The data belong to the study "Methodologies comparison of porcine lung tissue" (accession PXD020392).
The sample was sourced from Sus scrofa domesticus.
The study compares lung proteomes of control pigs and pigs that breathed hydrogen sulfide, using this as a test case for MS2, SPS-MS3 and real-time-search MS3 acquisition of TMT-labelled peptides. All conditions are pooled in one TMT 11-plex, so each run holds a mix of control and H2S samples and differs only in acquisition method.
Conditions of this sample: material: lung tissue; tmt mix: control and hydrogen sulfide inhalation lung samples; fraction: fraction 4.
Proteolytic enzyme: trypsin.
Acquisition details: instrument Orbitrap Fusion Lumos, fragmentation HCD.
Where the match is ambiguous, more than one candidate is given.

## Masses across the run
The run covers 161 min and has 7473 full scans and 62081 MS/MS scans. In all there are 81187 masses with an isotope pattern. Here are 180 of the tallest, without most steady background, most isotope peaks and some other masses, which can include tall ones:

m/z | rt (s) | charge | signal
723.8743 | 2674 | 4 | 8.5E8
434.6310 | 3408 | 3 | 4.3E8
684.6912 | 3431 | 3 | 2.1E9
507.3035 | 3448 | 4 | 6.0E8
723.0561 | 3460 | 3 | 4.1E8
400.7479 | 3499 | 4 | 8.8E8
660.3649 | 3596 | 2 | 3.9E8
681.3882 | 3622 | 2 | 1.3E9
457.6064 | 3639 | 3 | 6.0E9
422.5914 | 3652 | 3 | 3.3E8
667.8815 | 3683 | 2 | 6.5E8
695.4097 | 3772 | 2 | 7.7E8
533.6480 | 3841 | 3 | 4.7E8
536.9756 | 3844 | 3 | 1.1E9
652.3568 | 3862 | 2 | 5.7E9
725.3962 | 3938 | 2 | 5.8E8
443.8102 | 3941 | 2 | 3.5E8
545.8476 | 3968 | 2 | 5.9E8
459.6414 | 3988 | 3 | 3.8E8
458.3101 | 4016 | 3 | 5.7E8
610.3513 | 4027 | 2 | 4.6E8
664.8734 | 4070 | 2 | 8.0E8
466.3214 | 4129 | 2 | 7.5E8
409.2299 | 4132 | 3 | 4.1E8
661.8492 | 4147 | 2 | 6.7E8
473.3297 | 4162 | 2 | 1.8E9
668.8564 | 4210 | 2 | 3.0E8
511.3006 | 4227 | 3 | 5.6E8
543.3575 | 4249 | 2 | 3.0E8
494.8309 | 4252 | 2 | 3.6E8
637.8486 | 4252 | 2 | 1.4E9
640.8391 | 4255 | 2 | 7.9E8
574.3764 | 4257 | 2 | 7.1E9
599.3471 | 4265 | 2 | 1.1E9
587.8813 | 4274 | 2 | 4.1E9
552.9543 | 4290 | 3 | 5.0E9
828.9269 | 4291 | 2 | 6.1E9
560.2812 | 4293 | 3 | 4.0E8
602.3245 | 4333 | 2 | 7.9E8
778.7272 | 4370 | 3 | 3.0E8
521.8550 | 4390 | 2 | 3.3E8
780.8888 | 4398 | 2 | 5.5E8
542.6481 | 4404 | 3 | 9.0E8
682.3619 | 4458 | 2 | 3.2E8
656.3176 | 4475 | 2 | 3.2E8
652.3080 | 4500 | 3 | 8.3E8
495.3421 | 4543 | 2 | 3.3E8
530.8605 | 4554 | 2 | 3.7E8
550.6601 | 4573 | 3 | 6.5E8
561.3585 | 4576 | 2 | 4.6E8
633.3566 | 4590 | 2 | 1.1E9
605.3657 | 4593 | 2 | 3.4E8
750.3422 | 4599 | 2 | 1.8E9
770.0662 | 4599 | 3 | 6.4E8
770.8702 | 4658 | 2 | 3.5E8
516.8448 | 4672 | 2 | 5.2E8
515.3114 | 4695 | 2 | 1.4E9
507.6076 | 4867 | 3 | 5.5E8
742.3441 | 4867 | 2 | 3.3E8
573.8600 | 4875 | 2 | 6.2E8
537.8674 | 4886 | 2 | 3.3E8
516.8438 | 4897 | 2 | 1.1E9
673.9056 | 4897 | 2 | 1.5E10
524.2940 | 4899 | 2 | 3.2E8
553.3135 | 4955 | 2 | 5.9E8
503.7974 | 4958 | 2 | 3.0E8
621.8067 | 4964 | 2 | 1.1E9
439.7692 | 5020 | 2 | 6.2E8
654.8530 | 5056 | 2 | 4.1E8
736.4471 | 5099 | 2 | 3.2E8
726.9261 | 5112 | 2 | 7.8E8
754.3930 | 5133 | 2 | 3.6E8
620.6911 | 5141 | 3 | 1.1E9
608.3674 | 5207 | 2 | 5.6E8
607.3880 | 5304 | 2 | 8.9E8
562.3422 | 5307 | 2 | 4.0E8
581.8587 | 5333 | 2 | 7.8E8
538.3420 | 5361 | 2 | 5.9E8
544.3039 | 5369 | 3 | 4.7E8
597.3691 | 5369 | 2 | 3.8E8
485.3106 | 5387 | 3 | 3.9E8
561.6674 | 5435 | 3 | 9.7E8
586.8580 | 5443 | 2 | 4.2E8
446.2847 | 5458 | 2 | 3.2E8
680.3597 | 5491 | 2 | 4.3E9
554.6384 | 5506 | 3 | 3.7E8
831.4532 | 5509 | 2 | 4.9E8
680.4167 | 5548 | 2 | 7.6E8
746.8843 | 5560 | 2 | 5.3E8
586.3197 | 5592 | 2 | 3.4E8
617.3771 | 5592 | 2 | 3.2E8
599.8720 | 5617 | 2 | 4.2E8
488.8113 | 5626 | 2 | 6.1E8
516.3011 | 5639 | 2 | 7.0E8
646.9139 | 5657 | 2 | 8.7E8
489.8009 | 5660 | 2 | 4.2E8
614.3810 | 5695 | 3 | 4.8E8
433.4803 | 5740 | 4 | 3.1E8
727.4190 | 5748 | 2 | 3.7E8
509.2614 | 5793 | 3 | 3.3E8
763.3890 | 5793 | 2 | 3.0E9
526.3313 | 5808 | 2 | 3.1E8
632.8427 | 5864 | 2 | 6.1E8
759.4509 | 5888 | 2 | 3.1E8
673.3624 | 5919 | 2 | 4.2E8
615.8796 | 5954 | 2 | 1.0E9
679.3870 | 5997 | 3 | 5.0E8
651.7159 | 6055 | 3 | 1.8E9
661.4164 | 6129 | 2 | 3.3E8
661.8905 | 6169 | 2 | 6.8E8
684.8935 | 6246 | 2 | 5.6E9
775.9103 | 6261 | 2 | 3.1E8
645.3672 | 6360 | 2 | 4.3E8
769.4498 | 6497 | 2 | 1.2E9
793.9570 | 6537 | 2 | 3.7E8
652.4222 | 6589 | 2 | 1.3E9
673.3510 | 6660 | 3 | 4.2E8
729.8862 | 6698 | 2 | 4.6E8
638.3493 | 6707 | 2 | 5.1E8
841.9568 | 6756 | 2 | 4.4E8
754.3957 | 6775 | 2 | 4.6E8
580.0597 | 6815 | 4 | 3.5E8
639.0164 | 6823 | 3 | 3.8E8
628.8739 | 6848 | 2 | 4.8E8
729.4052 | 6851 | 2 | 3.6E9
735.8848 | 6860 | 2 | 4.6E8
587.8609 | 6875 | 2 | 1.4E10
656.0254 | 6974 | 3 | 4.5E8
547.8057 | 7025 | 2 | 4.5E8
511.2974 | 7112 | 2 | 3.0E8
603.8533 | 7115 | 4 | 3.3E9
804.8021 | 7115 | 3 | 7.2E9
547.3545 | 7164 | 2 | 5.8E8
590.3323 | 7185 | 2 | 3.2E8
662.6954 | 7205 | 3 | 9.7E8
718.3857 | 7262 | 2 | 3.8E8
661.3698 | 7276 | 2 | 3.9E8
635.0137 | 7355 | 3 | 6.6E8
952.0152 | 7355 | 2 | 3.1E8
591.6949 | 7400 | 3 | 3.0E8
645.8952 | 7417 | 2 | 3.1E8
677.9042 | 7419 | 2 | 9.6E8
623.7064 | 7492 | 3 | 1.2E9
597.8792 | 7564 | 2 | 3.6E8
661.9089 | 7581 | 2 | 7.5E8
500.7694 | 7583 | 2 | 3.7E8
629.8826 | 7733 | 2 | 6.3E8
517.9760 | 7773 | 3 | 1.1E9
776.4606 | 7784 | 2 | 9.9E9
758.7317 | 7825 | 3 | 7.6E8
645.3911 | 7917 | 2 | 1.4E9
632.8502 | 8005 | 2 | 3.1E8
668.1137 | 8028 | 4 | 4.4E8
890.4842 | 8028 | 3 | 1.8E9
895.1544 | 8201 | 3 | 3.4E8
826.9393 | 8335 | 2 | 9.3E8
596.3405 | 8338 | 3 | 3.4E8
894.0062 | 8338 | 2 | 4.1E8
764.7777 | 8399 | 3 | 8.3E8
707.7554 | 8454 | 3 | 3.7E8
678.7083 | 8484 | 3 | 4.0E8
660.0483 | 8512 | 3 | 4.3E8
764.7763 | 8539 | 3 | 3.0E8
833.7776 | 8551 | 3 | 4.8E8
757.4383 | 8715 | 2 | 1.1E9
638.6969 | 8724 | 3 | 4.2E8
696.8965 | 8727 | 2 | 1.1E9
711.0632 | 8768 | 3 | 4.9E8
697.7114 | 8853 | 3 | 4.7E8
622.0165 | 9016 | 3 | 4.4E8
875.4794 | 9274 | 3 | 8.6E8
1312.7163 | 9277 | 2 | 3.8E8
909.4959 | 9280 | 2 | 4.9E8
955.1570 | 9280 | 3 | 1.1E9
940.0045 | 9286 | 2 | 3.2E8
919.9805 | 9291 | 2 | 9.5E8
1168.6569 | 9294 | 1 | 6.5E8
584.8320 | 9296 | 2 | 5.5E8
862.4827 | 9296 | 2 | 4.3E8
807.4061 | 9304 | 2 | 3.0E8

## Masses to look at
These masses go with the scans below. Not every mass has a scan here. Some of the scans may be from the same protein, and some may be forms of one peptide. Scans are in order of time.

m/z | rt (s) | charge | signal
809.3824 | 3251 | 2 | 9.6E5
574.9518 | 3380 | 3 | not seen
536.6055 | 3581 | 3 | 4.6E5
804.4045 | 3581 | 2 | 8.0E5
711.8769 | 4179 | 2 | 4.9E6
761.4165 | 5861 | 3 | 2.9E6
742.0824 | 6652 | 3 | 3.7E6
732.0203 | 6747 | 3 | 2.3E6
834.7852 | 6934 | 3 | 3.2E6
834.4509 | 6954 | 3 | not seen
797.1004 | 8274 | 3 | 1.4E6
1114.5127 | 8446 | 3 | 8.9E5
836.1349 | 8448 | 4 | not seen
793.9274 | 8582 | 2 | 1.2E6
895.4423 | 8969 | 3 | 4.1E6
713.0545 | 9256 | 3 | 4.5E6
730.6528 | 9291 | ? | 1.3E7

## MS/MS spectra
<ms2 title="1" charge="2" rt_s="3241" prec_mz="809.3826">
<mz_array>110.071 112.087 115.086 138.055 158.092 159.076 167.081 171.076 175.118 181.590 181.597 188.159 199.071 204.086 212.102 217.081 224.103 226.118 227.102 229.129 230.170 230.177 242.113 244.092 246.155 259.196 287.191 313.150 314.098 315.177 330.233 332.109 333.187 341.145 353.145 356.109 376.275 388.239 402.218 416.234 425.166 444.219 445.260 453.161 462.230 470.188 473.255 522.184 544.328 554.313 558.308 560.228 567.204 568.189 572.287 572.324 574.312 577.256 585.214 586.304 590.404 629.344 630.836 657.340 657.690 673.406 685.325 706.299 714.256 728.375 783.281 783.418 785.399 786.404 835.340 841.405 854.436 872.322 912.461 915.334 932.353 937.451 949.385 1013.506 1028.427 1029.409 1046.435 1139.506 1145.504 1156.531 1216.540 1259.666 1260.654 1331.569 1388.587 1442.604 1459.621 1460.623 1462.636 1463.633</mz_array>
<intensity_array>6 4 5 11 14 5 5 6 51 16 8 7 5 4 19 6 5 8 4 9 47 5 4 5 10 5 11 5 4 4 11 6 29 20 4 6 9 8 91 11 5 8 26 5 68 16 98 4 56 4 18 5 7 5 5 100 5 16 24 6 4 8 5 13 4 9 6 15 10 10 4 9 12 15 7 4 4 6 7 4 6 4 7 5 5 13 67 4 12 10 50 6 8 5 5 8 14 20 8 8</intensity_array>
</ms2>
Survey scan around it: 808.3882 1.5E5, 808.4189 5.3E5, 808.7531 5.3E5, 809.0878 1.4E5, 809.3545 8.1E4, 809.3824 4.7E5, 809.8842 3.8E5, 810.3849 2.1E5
Annotated peaks: 112.087 [imm R-NH3], 158.092 [y1-NH3], 159.076 [SA internal], 175.118 [y1], 199.071 [ES-H2O internal], 212.102 [PN internal], 217.081 [ES internal], 229.129 [y2-NH3], 230.170 [cleaved tag], 244.092 [NE internal], 246.155 [y2], 259.196 [a1], 287.191 [b1], 314.098 [DES-H2O internal], 315.177 [y3-H2O], 332.109 [DES internal], 333.187 [y3], 341.145 [PNE internal], 402.218 [b2], 444.219 [y4-H2O], 445.260 [a3], 462.230 [y4], 470.188 [PNEE internal], 473.255 [b3], 544.328 [a4], 554.313 [b4-H2O], 560.228 [y5-NH3], 572.324 [b4], 577.256 [y5], 585.214 [PNEED internal], 706.299 [y6], 714.256 [PNEEDE internal], 783.418 [b6], 835.340 [y7], 912.461 [b7], 932.353 [y8-NH3], 949.385 [y8], 1028.427 [y9-H2O], 1029.409 [y9-NH3], 1046.435 [y9], 1139.506 [b9-NH3], 1145.504 [y10], 1156.531 [b9], 1216.540 [y11], 1331.569 [y12]
Call: [TMT6plex]-GDAVPNEEDESAR (confident)

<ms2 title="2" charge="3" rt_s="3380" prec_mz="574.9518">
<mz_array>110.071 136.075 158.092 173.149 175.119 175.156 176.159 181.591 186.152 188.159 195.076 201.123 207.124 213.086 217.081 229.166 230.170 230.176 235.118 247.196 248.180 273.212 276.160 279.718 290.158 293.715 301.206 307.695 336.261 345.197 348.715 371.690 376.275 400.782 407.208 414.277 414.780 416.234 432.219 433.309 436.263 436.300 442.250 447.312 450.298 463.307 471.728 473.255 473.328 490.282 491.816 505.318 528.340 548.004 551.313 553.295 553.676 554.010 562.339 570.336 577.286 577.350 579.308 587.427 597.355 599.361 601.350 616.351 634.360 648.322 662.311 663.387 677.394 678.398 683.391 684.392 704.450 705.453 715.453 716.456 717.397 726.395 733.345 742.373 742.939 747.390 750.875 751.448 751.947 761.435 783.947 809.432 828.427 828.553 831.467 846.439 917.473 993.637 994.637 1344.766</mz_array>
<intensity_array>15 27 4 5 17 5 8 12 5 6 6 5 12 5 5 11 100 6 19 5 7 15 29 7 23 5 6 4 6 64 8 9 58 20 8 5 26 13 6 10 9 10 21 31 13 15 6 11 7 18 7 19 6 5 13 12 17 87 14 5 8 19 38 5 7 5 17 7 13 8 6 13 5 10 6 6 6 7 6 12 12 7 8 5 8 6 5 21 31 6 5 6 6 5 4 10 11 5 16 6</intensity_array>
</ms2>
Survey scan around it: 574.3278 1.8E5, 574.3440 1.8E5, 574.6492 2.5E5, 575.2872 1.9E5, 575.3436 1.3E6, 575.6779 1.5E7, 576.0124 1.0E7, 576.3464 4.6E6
Annotated peaks: 110.071 [imm H], 136.075 [imm Y], 230.170 [cleaved tag], 290.158 [b3++], 345.197 [b1], 371.690 [b4++], 376.275 [y1], 407.208 [b5++], 442.250 [b2], 471.728 [b6++], 505.318 [y2], 551.313 [a3], 579.308 [b3], 616.351 [y3-H2O], 634.360 [y3], 717.397 [y4-CH4SO], 742.373 [b4], 846.439 [y5-CH4SO], 917.473 [y6-CH4SO]
Call: [TMT6plex]-DPHYAEM[Oxidation]EEK[TMT6plex] (confident)

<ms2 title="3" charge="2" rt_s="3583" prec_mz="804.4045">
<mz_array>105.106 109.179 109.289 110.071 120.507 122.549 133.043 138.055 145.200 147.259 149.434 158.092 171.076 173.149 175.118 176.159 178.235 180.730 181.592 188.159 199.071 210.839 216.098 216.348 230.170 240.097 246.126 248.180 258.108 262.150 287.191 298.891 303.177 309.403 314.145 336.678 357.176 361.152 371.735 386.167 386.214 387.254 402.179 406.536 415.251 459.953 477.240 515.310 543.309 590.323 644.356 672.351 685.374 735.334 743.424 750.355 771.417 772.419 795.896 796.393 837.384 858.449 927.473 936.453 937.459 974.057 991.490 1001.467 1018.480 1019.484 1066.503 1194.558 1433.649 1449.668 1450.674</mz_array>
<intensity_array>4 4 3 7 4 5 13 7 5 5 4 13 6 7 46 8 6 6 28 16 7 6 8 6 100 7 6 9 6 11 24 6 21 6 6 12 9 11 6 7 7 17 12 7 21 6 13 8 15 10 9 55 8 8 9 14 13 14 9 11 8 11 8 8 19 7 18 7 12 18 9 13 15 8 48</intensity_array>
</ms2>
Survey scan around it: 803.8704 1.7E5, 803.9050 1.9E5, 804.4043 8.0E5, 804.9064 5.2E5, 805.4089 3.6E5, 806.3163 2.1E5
Annotated peaks: 133.043 [imm C(cam)], 158.092 [y1-NH3], 175.118 [y1], 230.170 [cleaved tag], 262.150 [y2], 287.191 [b1], 357.176 [QEV internal], 361.152 [SC[Carbamidomethyl]L internal], 386.167 [QQE internal], 387.254 [a2], 402.179 [C[Carbamidomethyl]LQ internal], 415.251 [b2], 477.240 [y4], 515.310 [a3], 543.309 [b3], 590.323 [y5], 644.356 [a4], 672.351 [b4], 743.424 [a5], 750.355 [y6], 771.417 [b5], 795.896 [parent-NH3++], 796.393 [parent-NH3++ isotope], 837.384 [y7], 858.449 [b6], 936.453 [y8], 1018.480 [b7]
Call: [TMT6plex]-GQQEVSC[Carbamidomethyl]LQSSR (confident)

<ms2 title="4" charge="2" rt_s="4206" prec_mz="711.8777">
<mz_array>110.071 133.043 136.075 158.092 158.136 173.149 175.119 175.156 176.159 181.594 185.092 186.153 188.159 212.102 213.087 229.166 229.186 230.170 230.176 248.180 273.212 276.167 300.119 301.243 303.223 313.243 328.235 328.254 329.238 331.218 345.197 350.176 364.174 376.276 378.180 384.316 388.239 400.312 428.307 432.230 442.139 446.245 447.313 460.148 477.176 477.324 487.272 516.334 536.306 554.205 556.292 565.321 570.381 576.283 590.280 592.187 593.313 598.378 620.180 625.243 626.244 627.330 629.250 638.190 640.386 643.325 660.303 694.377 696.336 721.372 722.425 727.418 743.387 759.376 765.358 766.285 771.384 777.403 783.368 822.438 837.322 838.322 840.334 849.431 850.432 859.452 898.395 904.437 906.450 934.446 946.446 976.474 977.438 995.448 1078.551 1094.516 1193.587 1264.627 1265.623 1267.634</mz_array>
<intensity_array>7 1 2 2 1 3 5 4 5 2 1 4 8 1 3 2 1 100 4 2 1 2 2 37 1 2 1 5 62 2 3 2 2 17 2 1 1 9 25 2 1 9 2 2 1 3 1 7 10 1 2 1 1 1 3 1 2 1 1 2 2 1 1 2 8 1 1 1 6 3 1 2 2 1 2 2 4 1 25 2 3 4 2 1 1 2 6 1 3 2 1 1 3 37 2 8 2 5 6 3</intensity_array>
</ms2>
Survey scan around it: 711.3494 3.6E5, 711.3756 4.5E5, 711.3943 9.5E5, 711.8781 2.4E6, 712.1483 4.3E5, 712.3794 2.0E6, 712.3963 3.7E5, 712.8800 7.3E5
Annotated peaks: 133.043 [imm C(cam)], 185.092 [PD-CO internal], 213.087 [PD internal], 230.170 [cleaved tag], 300.119 [PDS internal], 301.243 [a1], 329.238 [b1], 376.276 [y1], 400.312 [a2], 428.307 [b2], 460.148 [PDSC[Carbamidomethyl] internal], 536.306 [y2], 620.180 [PDSC[Carbamidomethyl]C[Carbamidomethyl] internal], 640.386 [b4], 696.336 [y3], 727.418 [b5], 765.358 [y4-H2O], 783.368 [y4], 898.395 [y5], 977.438 [y6-H2O], 995.448 [y6], 1094.516 [y7]
Call: [TMT6plex]-VVPDSC[Carbamidomethyl]C[Carbamidomethyl]K[TMT6plex] (confident)

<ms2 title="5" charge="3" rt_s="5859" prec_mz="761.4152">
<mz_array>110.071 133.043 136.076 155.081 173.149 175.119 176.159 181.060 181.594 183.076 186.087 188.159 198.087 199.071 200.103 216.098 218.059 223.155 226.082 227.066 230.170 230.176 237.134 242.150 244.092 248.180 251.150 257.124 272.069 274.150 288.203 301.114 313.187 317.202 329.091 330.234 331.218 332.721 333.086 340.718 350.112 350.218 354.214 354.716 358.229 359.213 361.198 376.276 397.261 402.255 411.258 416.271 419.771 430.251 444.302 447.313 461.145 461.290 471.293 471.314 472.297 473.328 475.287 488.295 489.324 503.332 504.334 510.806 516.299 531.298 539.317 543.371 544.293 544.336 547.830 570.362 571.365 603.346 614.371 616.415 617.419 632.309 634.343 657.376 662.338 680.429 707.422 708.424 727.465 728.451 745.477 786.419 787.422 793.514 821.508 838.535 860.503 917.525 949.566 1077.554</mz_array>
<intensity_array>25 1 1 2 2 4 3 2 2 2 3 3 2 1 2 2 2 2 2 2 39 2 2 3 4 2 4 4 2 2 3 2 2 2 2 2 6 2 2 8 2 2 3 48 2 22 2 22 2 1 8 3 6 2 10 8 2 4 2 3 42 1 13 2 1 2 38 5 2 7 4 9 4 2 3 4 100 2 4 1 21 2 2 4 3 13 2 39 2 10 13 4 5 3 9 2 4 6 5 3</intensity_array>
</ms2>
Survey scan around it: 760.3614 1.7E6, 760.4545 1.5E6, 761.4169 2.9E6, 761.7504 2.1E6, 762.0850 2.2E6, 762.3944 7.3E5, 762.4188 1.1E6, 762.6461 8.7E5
Annotated peaks: 110.071 [imm H], 133.043 [imm C(cam)], 186.087 [GQ internal], 200.103 [QA internal], 216.098 [N[Deamidated]Q-CO internal], 218.059 [C[Carbamidomethyl]G internal], 223.155 [HI-CO internal], 230.170 [cleaved tag], 237.134 [VH internal], 242.150 [IQ internal], 244.092 [N[Deamidated]Q internal], 251.150 [HI internal], 257.124 [QAG internal], 301.114 [GN[Deamidated]Q internal], 313.187 [IQA internal], 331.218 [a1], 333.086 [C[Carbamidomethyl]GN[Deamidated] internal], 350.218 [IVH internal], 354.716 [b4++], 359.213 [b1], 376.276 [y1], 402.255 [b5-H2O++], 411.258 [b5++], 444.302 [a2], 447.313 [y2], 461.145 [QC[Carbamidomethyl]GN[Deamidated] internal], 472.297 [b2], 475.287 [b6++], 504.334 [y3], 510.806 [b7++], 539.317 [b8++], 543.371 [a3], 571.365 [b3], 603.346 [b9++], 617.419 [y4], 680.429 [a4], 708.424 [b4], 728.451 [y5-NH3], 745.477 [y5], 793.514 [a5], 821.508 [b5], 860.503 [y6], 917.525 [y7], 949.566 [b6], 1077.554 [y8]
Call: [TMT6plex]-EIVHIQAGQC[Carbamidomethyl]GN[Deamidated]QIGAK[TMT6plex] (possible); alternatively [TMT6plex]-EIVHLQAGQC[Carbamidomethyl]GN[Deamidated]QIGAK[TMT6plex] (possible)

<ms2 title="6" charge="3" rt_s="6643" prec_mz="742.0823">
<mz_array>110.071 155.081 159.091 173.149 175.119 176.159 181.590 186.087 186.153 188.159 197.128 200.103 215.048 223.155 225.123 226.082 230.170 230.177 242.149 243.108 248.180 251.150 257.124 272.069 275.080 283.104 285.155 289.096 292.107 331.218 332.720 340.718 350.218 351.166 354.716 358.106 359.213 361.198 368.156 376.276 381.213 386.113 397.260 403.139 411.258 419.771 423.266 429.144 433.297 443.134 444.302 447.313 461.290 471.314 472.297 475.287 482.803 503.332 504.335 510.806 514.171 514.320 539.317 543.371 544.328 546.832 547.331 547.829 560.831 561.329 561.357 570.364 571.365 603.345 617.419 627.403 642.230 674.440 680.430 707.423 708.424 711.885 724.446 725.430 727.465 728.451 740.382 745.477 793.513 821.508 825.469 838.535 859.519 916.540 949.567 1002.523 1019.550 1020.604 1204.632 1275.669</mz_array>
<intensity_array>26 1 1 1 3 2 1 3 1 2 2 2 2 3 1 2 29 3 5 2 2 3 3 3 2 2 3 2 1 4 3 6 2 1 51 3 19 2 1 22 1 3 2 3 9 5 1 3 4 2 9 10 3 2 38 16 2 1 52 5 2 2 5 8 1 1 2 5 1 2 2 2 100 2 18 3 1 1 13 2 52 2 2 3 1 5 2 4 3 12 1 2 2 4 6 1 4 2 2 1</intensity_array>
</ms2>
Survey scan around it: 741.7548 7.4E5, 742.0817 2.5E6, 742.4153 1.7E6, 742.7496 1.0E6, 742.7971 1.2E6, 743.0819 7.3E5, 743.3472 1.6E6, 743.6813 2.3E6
Annotated peaks: 110.071 [imm H], 186.087 [GQ internal], 200.103 [QA internal], 223.155 [HI-CO internal], 230.170 [cleaved tag], 242.149 [IQ internal], 243.108 [NQ internal], 251.150 [HI internal], 257.124 [QAG internal], 275.080 [CGN internal], 289.096 [GQC internal], 331.218 [a1], 350.218 [IVH internal], 354.716 [b4++], 359.213 [b1], 376.276 [y1], 403.139 [QCGN internal], 411.258 [b5++], 444.302 [a2], 447.313 [y2], 472.297 [b2], 475.287 [b6++], 504.335 [y3], 510.806 [b7++], 539.317 [b8++], 543.371 [a3], 571.365 [b3], 603.345 [b9++], 617.419 [y4], 680.430 [a4], 708.424 [b4], 728.451 [y5-NH3], 740.382 [b12++], 745.477 [y5], 793.513 [a5], 821.508 [b5], 859.519 [y6], 916.540 [y7], 949.567 [b6], 1002.523 [y8-NH3], 1019.550 [y8], 1020.604 [b7], 1204.632 [y10], 1275.669 [y11]
Call: [TMT6plex]-EIVHIQAGQCGNQIGAK[TMT6plex] (possible); alternatively [TMT6plex]-EIVHLQAGQCGNQIGAK[TMT6plex] (possible)

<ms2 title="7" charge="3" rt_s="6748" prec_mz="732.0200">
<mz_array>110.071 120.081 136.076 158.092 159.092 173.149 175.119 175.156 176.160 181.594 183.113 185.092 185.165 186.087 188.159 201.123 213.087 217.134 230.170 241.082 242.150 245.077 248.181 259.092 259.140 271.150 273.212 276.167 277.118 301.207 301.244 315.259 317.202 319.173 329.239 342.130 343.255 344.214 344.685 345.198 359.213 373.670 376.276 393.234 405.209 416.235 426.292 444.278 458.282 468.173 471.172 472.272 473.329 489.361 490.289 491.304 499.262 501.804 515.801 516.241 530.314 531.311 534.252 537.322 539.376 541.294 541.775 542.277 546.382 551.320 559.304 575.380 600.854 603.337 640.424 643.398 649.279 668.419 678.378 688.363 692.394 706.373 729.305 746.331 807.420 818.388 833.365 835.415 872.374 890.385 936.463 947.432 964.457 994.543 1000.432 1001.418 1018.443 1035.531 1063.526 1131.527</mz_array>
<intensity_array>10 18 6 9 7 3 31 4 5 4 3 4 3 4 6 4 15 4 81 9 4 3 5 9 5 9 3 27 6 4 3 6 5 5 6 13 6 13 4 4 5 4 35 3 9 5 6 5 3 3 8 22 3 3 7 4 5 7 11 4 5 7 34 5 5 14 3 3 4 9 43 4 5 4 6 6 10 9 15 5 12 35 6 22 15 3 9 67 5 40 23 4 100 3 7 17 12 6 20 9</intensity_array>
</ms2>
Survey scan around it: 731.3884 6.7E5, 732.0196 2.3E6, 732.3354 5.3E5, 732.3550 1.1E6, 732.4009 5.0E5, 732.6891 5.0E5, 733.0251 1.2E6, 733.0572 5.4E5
Annotated peaks: 120.081 [imm F], 158.092 [y1-NH3], 175.119 [y1], 185.092 [SP internal], 186.087 [QG internal], 213.087 [PD internal], 230.170 [cleaved tag], 241.082 [EE-H2O internal], 242.150 [IQ internal], 245.077 [DE internal], 259.092 [EE internal], 259.140 [y2-NH3], 276.167 [y2], 277.118 [FE internal], 342.130 [PDE internal], 344.214 [b1], 373.670 [y6++], 405.209 [y3], 444.278 [a2], 471.172 [PDEE internal], 472.272 [b2], 516.241 [y4-H2O], 531.311 [a3], 534.252 [y4], 541.294 [b3-H2O], 542.277 [b3-NH3], 559.304 [b3], 649.279 [y5], 678.378 [a4], 688.363 [b4-H2O], 706.373 [b4], 729.305 [y6-NH3], 746.331 [y6], 807.420 [a5], 833.365 [y7], 835.415 [b5], 872.374 [y8-H2O], 890.385 [y8], 936.463 [a6], 947.432 [b6-NH3], 964.457 [b6], 1000.432 [y9-H2O], 1001.418 [y9-NH3], 1018.443 [y9], 1035.531 [a7], 1063.526 [b7], 1131.527 [y10]
Call: [TMT6plex]-NQSFEEVIQGSPDEETR (confident)

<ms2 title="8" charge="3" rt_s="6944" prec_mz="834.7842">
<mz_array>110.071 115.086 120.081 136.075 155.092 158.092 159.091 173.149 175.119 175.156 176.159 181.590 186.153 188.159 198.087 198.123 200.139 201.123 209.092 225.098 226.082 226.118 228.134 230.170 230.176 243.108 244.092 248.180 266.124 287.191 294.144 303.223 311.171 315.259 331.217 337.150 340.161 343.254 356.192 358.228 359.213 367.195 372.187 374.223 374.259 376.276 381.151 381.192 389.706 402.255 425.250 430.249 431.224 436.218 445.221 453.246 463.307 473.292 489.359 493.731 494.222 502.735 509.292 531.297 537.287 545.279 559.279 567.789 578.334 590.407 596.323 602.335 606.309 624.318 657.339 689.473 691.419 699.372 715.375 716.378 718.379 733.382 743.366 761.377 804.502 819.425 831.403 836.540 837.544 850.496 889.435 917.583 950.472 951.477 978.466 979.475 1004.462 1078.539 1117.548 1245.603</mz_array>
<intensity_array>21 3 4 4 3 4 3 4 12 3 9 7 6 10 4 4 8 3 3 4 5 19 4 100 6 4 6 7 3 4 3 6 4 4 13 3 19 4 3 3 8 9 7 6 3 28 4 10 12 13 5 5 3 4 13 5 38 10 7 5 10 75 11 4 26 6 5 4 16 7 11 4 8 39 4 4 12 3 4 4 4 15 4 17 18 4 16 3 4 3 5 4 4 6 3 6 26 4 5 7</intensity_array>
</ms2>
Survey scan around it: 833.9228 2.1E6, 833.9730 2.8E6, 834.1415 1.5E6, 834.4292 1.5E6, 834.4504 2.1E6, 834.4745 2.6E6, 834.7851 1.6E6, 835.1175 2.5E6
Annotated peaks: 110.071 [imm H], 136.075 [imm Y], 198.123 [QP-CO internal], 200.139 [NI-CO internal], 225.098 [SH internal], 226.118 [QP internal], 228.134 [NI internal], 230.170 [cleaved tag], 243.108 [QN internal], 244.092 [QD internal], 266.124 [HQ internal], 340.161 [PQN internal], 356.192 [QNI internal], 372.187 [b5-H2O++], 374.223 [b2], 376.276 [y1], 381.151 [HQD internal], 381.192 [b5++], 436.218 [b6-H2O++], 445.221 [b6++], 453.246 [PQNI internal], 463.307 [y2], 493.731 [b7-H2O++], 494.222 [b7-NH3++], 502.735 [b7++], 509.292 [a3], 537.287 [b3], 559.279 [b8++], 578.334 [y3], 596.323 [a4], 606.309 [b4-H2O], 624.318 [b4], 691.419 [y4], 733.382 [a5], 743.366 [b5-H2O], 761.377 [b5], 804.502 [y5], 889.435 [b6], 917.583 [y6], 1004.462 [b7], 1117.548 [b8], 1245.603 [b9]
Call: [TMT6plex]-SGYSHQDLQPQNILIDSK[TMT6plex] selected as M+1 (probable)

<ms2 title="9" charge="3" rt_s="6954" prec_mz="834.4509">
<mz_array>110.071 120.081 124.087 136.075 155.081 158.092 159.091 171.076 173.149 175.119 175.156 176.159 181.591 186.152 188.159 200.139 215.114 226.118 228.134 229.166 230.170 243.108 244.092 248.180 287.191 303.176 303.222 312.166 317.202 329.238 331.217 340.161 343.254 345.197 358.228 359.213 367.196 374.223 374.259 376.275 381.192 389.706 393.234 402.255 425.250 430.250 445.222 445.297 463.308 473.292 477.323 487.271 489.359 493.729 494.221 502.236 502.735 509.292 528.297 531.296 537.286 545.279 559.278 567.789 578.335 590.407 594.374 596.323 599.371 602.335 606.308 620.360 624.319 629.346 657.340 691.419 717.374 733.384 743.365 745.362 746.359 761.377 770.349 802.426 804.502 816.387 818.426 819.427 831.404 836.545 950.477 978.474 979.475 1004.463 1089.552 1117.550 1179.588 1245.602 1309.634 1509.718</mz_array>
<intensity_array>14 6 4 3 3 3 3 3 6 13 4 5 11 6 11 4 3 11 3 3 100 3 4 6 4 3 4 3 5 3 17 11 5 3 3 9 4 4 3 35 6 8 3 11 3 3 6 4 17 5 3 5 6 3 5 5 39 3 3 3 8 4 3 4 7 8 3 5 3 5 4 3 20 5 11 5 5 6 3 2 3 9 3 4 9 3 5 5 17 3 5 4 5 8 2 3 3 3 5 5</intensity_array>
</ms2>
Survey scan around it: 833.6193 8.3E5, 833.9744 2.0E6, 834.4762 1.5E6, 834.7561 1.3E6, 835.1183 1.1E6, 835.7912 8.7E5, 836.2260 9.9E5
Annotated peaks: 110.071 [imm H], 136.075 [imm Y], 230.170 [cleaved tag], 317.202 [b1], 340.161 [PQN internal], 374.223 [b2], 376.275 [y1], 381.192 [b5++], 445.222 [b6++], 445.297 [y2-H2O], 463.308 [y2], 493.729 [b7-H2O++], 494.221 [b7-NH3++], 502.735 [b7++], 509.292 [a3], 537.286 [b3], 559.278 [b8++], 578.335 [y3], 596.323 [a4], 606.308 [b4-H2O], 620.360 [y9-NH3++], 624.319 [b4], 691.419 [y4], 733.384 [a5], 743.365 [b5-H2O], 761.377 [b5], 804.502 [y5], 1004.463 [b7], 1089.552 [a8], 1117.550 [b8], 1245.602 [b9]
Call: [TMT6plex]-SGYSHQDLQPQNILIDSK[TMT6plex] (confident)
Likely co-fragmented peptide: [TMT6plex]-TAAENDFVTLK[TMT6plex] (2+, m/z 833.97): 402.255 [b2], 473.292 [b3], 489.359 [y2], 590.407 [y3], 602.335 [b4], 831.404 [b6], 836.545 [y5], 978.474 [b7]

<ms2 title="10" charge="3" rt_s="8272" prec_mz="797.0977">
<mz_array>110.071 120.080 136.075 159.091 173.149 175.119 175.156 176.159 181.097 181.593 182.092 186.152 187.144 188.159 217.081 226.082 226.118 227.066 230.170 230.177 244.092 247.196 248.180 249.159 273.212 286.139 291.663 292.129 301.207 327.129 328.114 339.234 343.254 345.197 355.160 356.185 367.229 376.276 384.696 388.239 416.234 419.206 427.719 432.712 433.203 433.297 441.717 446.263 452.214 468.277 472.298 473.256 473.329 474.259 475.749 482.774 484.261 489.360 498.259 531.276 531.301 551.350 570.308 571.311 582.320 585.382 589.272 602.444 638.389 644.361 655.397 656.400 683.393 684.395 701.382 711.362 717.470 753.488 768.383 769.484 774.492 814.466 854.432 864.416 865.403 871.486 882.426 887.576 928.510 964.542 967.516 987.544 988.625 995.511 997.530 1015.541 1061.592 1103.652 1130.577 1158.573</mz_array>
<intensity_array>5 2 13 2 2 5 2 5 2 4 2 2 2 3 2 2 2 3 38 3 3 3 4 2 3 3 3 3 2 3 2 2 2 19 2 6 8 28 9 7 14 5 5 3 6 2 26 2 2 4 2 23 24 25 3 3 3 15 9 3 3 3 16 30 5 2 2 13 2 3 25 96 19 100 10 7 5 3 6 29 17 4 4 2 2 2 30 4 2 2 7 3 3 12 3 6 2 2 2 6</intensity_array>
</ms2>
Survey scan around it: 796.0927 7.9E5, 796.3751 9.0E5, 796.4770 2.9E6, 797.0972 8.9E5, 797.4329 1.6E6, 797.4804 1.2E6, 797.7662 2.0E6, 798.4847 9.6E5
Annotated peaks: 110.071 [imm H], 136.075 [imm Y], 230.170 [cleaved tag], 286.139 [LGD internal], 291.663 [b3++], 339.234 [a1], 356.185 [b4++], 367.229 [b1], 376.276 [y1], 384.696 [b5++], 432.712 [b6-H2O++], 433.203 [b6-NH3++], 441.717 [b6++], 468.277 [b2], 489.360 [y2], 498.259 [b7++], 582.320 [b3], 602.444 [y3], 711.362 [b4], 717.470 [y4], 768.383 [b5], 774.492 [y5], 854.432 [a6], 864.416 [b6-H2O], 865.403 [b6-NH3], 882.426 [b6], 887.576 [y6], 967.516 [a7], 988.625 [y7], 995.511 [b7], 1103.652 [y8], 1130.577 [a8], 1158.573 [b8]
Call: [TMT6plex]-HTNEGNLYQDTLGDLLK[TMT6plex] (confident)

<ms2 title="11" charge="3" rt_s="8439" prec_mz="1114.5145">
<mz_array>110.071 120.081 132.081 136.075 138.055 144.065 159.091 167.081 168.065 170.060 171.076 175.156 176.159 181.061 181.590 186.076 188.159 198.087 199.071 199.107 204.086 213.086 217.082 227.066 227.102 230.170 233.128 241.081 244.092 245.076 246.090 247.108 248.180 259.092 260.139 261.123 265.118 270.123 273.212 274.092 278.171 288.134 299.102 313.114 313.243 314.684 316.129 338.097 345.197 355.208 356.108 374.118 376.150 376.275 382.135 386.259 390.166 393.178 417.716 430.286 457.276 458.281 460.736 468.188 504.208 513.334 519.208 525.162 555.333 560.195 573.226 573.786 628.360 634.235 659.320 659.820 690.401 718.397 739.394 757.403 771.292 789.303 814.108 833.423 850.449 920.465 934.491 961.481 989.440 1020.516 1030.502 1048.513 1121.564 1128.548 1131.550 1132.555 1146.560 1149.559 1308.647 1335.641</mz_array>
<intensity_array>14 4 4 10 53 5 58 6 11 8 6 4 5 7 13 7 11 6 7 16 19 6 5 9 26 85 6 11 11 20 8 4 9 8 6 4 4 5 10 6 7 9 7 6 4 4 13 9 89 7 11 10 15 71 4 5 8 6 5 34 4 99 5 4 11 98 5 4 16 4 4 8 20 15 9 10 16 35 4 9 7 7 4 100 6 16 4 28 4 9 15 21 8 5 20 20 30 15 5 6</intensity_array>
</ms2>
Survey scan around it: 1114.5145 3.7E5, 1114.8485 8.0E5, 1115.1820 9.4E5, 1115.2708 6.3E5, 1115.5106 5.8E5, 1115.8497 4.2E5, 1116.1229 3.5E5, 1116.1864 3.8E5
Annotated peaks: 110.071 [imm H], 136.075 [imm Y], 159.091 [imm W], 199.107 [PE-CO internal], 217.082 [ED-CO internal], 227.066 [ED-H2O internal], 227.102 [PE internal], 230.170 [cleaved tag], 233.128 [PY-CO internal], 241.081 [EE-H2O internal], 244.092 [DQ internal], 245.076 [ED internal], 246.090 [MN internal], 259.092 [EE internal], 260.139 [TW-CO internal], 261.123 [PY internal], 270.123 [TW-H2O internal], 288.134 [TW internal], 314.684 [y3++], 316.129 [WE internal], 345.197 [b1], 356.108 [EED-H2O internal], 374.118 [EED internal], 376.150 [PYD internal], 376.275 [y1], 382.135 [EDH internal], 390.166 [PEY internal], 430.286 [a2], 458.281 [b2], 460.736 [y5++], 504.208 [PYDQ internal], 513.334 [y2], 519.208 [PEYE internal], 555.333 [b3], 560.195 [WEED internal], 573.786 [y7++], 628.360 [y3], 634.235 [PEYED internal], 690.401 [a4], 718.397 [b4], 739.394 [y4-H2O], 757.403 [y4], 771.292 [PEYEDH internal], 833.423 [b5], 920.465 [y5], 961.481 [b6], 1020.516 [a7], 1030.502 [b7-H2O], 1048.513 [b7], 1121.564 [a8], 1128.548 [y7-H2O], 1131.550 [b8-H2O], 1132.555 [b8-H2O isotope], 1146.560 [y7], 1149.559 [b8], 1335.641 [b9]
Call: [TMT6plex]-DLPYDQSTWEEDEMNIPEYEDHK[TMT6plex] (confident)

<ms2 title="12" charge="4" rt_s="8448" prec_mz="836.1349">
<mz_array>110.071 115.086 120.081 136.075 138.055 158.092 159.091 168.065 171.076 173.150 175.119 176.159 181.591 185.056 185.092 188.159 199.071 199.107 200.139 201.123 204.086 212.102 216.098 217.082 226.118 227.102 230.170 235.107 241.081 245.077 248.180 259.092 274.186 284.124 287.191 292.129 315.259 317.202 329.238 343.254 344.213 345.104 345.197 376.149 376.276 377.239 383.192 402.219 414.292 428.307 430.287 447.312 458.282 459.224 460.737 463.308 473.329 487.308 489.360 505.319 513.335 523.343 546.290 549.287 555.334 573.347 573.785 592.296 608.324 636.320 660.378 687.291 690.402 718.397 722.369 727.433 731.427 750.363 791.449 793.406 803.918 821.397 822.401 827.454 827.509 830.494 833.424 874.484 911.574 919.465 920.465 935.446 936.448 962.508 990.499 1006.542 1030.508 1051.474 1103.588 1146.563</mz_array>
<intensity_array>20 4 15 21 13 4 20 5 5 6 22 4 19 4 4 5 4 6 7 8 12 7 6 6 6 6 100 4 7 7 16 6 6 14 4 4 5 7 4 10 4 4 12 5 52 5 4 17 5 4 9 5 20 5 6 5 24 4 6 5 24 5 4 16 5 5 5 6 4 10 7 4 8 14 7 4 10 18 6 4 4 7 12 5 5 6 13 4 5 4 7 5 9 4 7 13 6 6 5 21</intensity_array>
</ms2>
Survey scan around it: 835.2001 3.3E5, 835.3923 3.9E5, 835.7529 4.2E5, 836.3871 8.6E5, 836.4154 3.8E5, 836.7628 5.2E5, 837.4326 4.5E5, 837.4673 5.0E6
Same neutral mass as scan 11, at another charge and at about the same time. Recurring here: that scan's b4, b5, y1, y2, y5, y5++, y7 and y7++.
Annotated peaks: 110.071 [imm H], 136.075 [imm Y], 159.091 [imm W], 230.170 [cleaved tag], 317.202 [a1], 345.197 [b1], 376.149 [PYD internal], 376.276 [y1], 430.287 [a2], 458.282 [b2], 460.737 [y5++], 513.335 [y2], 555.334 [b3], 573.785 [y7++], 690.402 [a4], 718.397 [b4], 833.424 [b5], 920.465 [y5], 1030.508 [b7-H2O], 1146.563 [y7]
Call: [TMT6plex]-DLPYDQSTWEEDEMNIPEYEDHK[TMT6plex] (probable)

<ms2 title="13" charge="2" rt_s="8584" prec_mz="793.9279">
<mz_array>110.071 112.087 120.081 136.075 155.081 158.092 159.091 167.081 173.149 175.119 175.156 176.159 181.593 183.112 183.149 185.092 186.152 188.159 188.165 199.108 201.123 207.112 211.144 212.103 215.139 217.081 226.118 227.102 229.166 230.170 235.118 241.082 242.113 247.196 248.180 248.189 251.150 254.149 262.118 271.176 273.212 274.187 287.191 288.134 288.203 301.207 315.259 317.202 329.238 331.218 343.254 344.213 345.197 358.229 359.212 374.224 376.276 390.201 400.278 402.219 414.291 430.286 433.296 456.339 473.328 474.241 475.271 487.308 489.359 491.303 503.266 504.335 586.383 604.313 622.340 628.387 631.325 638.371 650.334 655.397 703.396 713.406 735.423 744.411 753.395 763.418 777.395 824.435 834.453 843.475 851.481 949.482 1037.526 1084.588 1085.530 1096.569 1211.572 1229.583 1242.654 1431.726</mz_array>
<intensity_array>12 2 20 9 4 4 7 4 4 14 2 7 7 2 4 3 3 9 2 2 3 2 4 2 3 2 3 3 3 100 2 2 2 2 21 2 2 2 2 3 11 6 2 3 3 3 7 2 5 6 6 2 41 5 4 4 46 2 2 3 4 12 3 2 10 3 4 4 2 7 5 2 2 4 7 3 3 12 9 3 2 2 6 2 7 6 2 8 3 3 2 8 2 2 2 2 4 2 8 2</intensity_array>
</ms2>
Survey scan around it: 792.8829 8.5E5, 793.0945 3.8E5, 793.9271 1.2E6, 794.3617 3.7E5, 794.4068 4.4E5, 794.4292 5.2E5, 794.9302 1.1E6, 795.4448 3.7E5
Annotated peaks: 120.081 [imm F], 230.170 [cleaved tag], 317.202 [a1], 345.197 [b1], 374.224 [a2], 376.276 [y1], 402.219 [b2], 475.271 [a3], 491.303 [y2], 503.266 [b3], 622.340 [a4], 638.371 [y3], 650.334 [b4], 735.423 [a5], 753.395 [y4], 763.418 [b5], 824.435 [y5], 834.453 [b6], 949.482 [b7], 1084.588 [y7], 1211.572 [b9], 1242.654 [y9]
Call: [TMT6plex]-N[Deamidated]GTFLADFDK[TMT6plex] (confident)

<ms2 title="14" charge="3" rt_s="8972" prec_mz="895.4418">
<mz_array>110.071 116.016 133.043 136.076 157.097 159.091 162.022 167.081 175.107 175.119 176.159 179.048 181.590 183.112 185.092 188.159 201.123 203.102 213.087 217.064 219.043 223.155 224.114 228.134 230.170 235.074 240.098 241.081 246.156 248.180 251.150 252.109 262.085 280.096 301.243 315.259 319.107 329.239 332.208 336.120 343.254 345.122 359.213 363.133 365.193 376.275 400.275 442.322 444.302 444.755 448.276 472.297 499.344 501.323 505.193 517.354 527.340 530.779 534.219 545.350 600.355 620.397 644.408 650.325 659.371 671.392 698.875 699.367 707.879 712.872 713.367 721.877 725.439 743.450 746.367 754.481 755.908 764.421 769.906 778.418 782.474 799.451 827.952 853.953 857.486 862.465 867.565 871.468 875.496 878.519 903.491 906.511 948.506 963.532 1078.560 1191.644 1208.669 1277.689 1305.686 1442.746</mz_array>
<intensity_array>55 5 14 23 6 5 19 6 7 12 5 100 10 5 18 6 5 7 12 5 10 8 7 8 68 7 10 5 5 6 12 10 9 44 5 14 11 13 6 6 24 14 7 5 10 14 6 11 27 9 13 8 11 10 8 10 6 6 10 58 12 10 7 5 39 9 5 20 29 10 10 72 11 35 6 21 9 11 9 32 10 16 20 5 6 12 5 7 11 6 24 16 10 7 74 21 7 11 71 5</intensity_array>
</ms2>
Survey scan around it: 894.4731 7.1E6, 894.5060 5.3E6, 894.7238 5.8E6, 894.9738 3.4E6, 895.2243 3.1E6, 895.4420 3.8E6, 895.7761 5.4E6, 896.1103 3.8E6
Annotated peaks: 110.071 [imm H], 133.043 [imm C(cam)], 136.076 [imm Y], 157.097 [GV internal], 175.107 [TT-CO internal], 179.048 [y1], 183.112 [VT-H2O internal], 185.092 [TT-H2O internal], 201.123 [VT internal], 203.102 [TT internal], 217.064 [M[Oxidation]S-H2O internal], 223.155 [HL-CO internal], 224.114 [NH-CO internal], 228.134 [LN internal], 230.170 [cleaved tag], 235.074 [M[Oxidation]S internal], 251.150 [HL internal], 252.109 [NH internal], 262.085 [y2-H2O], 280.096 [y2], 315.259 [a1], 336.120 [YGD internal], 343.254 [b1], 363.133 [y3-H2O], 365.193 [LNH internal], 444.302 [b2], 517.354 [a3], 527.340 [b3-H2O], 534.219 [PTYGD internal], 545.350 [b3], 712.872 [b11-H2O++], 713.367 [b11-NH3++], 721.877 [b11++], 725.439 [b5-H2O], 743.450 [b5], 769.906 [b12-NH3++], 778.418 [b12++], 827.952 [b13++], 862.465 [b14-H2O++], 871.468 [b14++], 878.519 [a6], 906.511 [b6], 948.506 [b16-H2O++], 963.532 [b7], 1078.560 [b8], 1191.644 [b9], 1277.689 [a10], 1305.686 [b10], 1442.746 [b11]
Call: [TMT6plex]-LTTPTYGDLNHLVSATM[Oxidation]SGVTTC[Carbamidomethyl] (confident)

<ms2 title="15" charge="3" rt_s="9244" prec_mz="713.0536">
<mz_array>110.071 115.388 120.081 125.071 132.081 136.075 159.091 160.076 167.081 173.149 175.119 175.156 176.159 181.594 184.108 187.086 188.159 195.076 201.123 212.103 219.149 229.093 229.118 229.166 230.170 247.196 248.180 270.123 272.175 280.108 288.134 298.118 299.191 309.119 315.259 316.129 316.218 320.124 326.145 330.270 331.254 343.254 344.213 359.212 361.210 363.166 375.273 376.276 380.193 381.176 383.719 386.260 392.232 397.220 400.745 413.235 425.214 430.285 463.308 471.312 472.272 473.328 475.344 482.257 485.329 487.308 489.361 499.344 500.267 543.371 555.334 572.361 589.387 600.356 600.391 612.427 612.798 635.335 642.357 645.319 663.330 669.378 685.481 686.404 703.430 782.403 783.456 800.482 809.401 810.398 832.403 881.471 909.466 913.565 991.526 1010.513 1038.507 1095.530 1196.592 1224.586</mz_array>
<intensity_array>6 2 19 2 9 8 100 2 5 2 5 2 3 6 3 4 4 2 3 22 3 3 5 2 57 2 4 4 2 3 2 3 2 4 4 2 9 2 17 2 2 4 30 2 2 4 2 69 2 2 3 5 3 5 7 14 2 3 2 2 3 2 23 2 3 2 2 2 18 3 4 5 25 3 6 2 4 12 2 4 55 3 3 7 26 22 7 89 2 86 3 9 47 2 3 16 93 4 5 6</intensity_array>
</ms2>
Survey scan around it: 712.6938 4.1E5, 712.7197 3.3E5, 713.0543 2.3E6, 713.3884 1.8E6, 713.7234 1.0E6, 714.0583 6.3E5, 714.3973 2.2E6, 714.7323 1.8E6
Annotated peaks: 120.081 [imm F], 136.075 [imm Y], 159.091 [imm W], 184.108 [PN-CO internal], 201.123 [VE-CO internal], 212.103 [PN internal], 229.093 [NN internal], 229.118 [VE internal], 230.170 [cleaved tag], 288.134 [EW-CO internal], 298.118 [EW-H2O internal], 316.129 [EW internal], 316.218 [a1], 320.124 [S[Dehydrated]SY internal], 326.145 [PNN internal], 344.213 [b1], 376.276 [y1], 392.232 [y5-NH3++], 400.745 [y5++], 413.235 [b2], 425.214 [PNNV internal], 472.272 [a3], 475.344 [y2], 482.257 [b3-H2O], 500.267 [b3], 572.361 [y3-NH3], 589.387 [y3], 635.335 [a4], 645.319 [b4-H2O], 663.330 [b4], 686.404 [y4-NH3], 703.430 [y4], 782.403 [a5], 783.456 [y5-NH3], 800.482 [y5], 810.398 [b5], 881.471 [a6], 909.466 [b6], 913.565 [y6], 1010.513 [a7], 1038.507 [b7], 1196.592 [a8], 1224.586 [b8]
Call: [TMT6plex]-NS[Dehydrated]SYFVEWIPNNVK[TMT6plex] (likely); alternatively [TMT6plex]-NSS[Dehydrated]YFVEWIPNNVK[TMT6plex] (unlikely)

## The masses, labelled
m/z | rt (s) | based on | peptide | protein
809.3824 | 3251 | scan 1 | [TMT6plex]-GDAVPNEEDESAR | Uncharacterized protein (A0A8D0MD57)
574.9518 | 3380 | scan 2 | [TMT6plex]-DPHYAEM[Oxidation]EEK[TMT6plex] | Chromodomain-helicase-DNA-binding protein 3 isoform X2 (A0A480HQ26)
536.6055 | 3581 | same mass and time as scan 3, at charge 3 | [TMT6plex]-GQQEVSC[Carbamidomethyl]LQSSR | Uncharacterized protein (A0A8D0MD57)
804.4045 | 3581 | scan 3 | [TMT6plex]-GQQEVSC[Carbamidomethyl]LQSSR | Uncharacterized protein (A0A8D0MD57)
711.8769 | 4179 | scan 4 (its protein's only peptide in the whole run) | [TMT6plex]-VVPDSC[Carbamidomethyl]C[Carbamidomethyl]K[TMT6plex] | CD151 molecule (Raph blood group) (A0A8D0NRK8) (rests on one peptide)
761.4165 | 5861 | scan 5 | [TMT6plex]-EIVHIQAGQC[Carbamidomethyl]GN[Deamidated]QIGAK[TMT6plex] (I or L uncertain) | TUBB (or a close relative)
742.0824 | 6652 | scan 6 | [TMT6plex]-EIVHIQAGQCGNQIGAK[TMT6plex] (I or L uncertain) | TUBB (or a close relative)
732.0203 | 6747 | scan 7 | [TMT6plex]-NQSFEEVIQGSPDEETR | Uncharacterized protein (A0A8D0MD57)
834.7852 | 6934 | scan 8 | [TMT6plex]-SGYSHQDLQPQNILIDSK[TMT6plex] selected as M+1 | Uncharacterized protein (A0A8D0MD57)
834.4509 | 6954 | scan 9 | [TMT6plex]-SGYSHQDLQPQNILIDSK[TMT6plex] | Uncharacterized protein (A0A8D0MD57)
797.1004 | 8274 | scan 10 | [TMT6plex]-HTNEGNLYQDTLGDLLK[TMT6plex] | Uncharacterized protein (A0A8D0MD57)
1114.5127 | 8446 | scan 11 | [TMT6plex]-DLPYDQSTWEEDEMNIPEYEDHK[TMT6plex] | Chromodomain-helicase-DNA-binding protein 3 isoform X2 (A0A480HQ26)
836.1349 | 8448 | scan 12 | [TMT6plex]-DLPYDQSTWEEDEMNIPEYEDHK[TMT6plex] | Chromodomain-helicase-DNA-binding protein 3 isoform X2 (A0A480HQ26)
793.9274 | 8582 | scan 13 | [TMT6plex]-N[Deamidated]GTFLADFDK[TMT6plex] | Uncharacterized protein (A0A8D0MD57)
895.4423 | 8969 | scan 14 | [TMT6plex]-LTTPTYGDLNHLVSATM[Oxidation]SGVTTC[Carbamidomethyl] | TUBB (or a close relative)
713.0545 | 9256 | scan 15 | [TMT6plex]-NS[Dehydrated]SYFVEWIPNNVK[TMT6plex] (site uncertain) | TUBB (or a close relative)
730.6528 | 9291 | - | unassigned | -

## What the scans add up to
- Scans 1, 3, 7, 8, 9, 10 and 13: 6 peptides of Uncharacterized protein (A0A8D0MD57). These scans cover residues 399-410, 448-460, 476-503, 541-557 and 656-672 of its 743 residues.
- Scans 2, 11 and 12: 2 peptides of Chromodomain-helicase-DNA-binding protein 3 isoform X2 (A0A480HQ26). These scans cover residues 663-672 and 707-729 of its 2109 residues.
- Scans 5, 6, 14 and 15: 3 peptides of Tubulin beta chain (TUBB, Q767L7). These scans cover residues 3-19, 217-239 and 337-350 of its 444 residues. Each could also come from a close relative.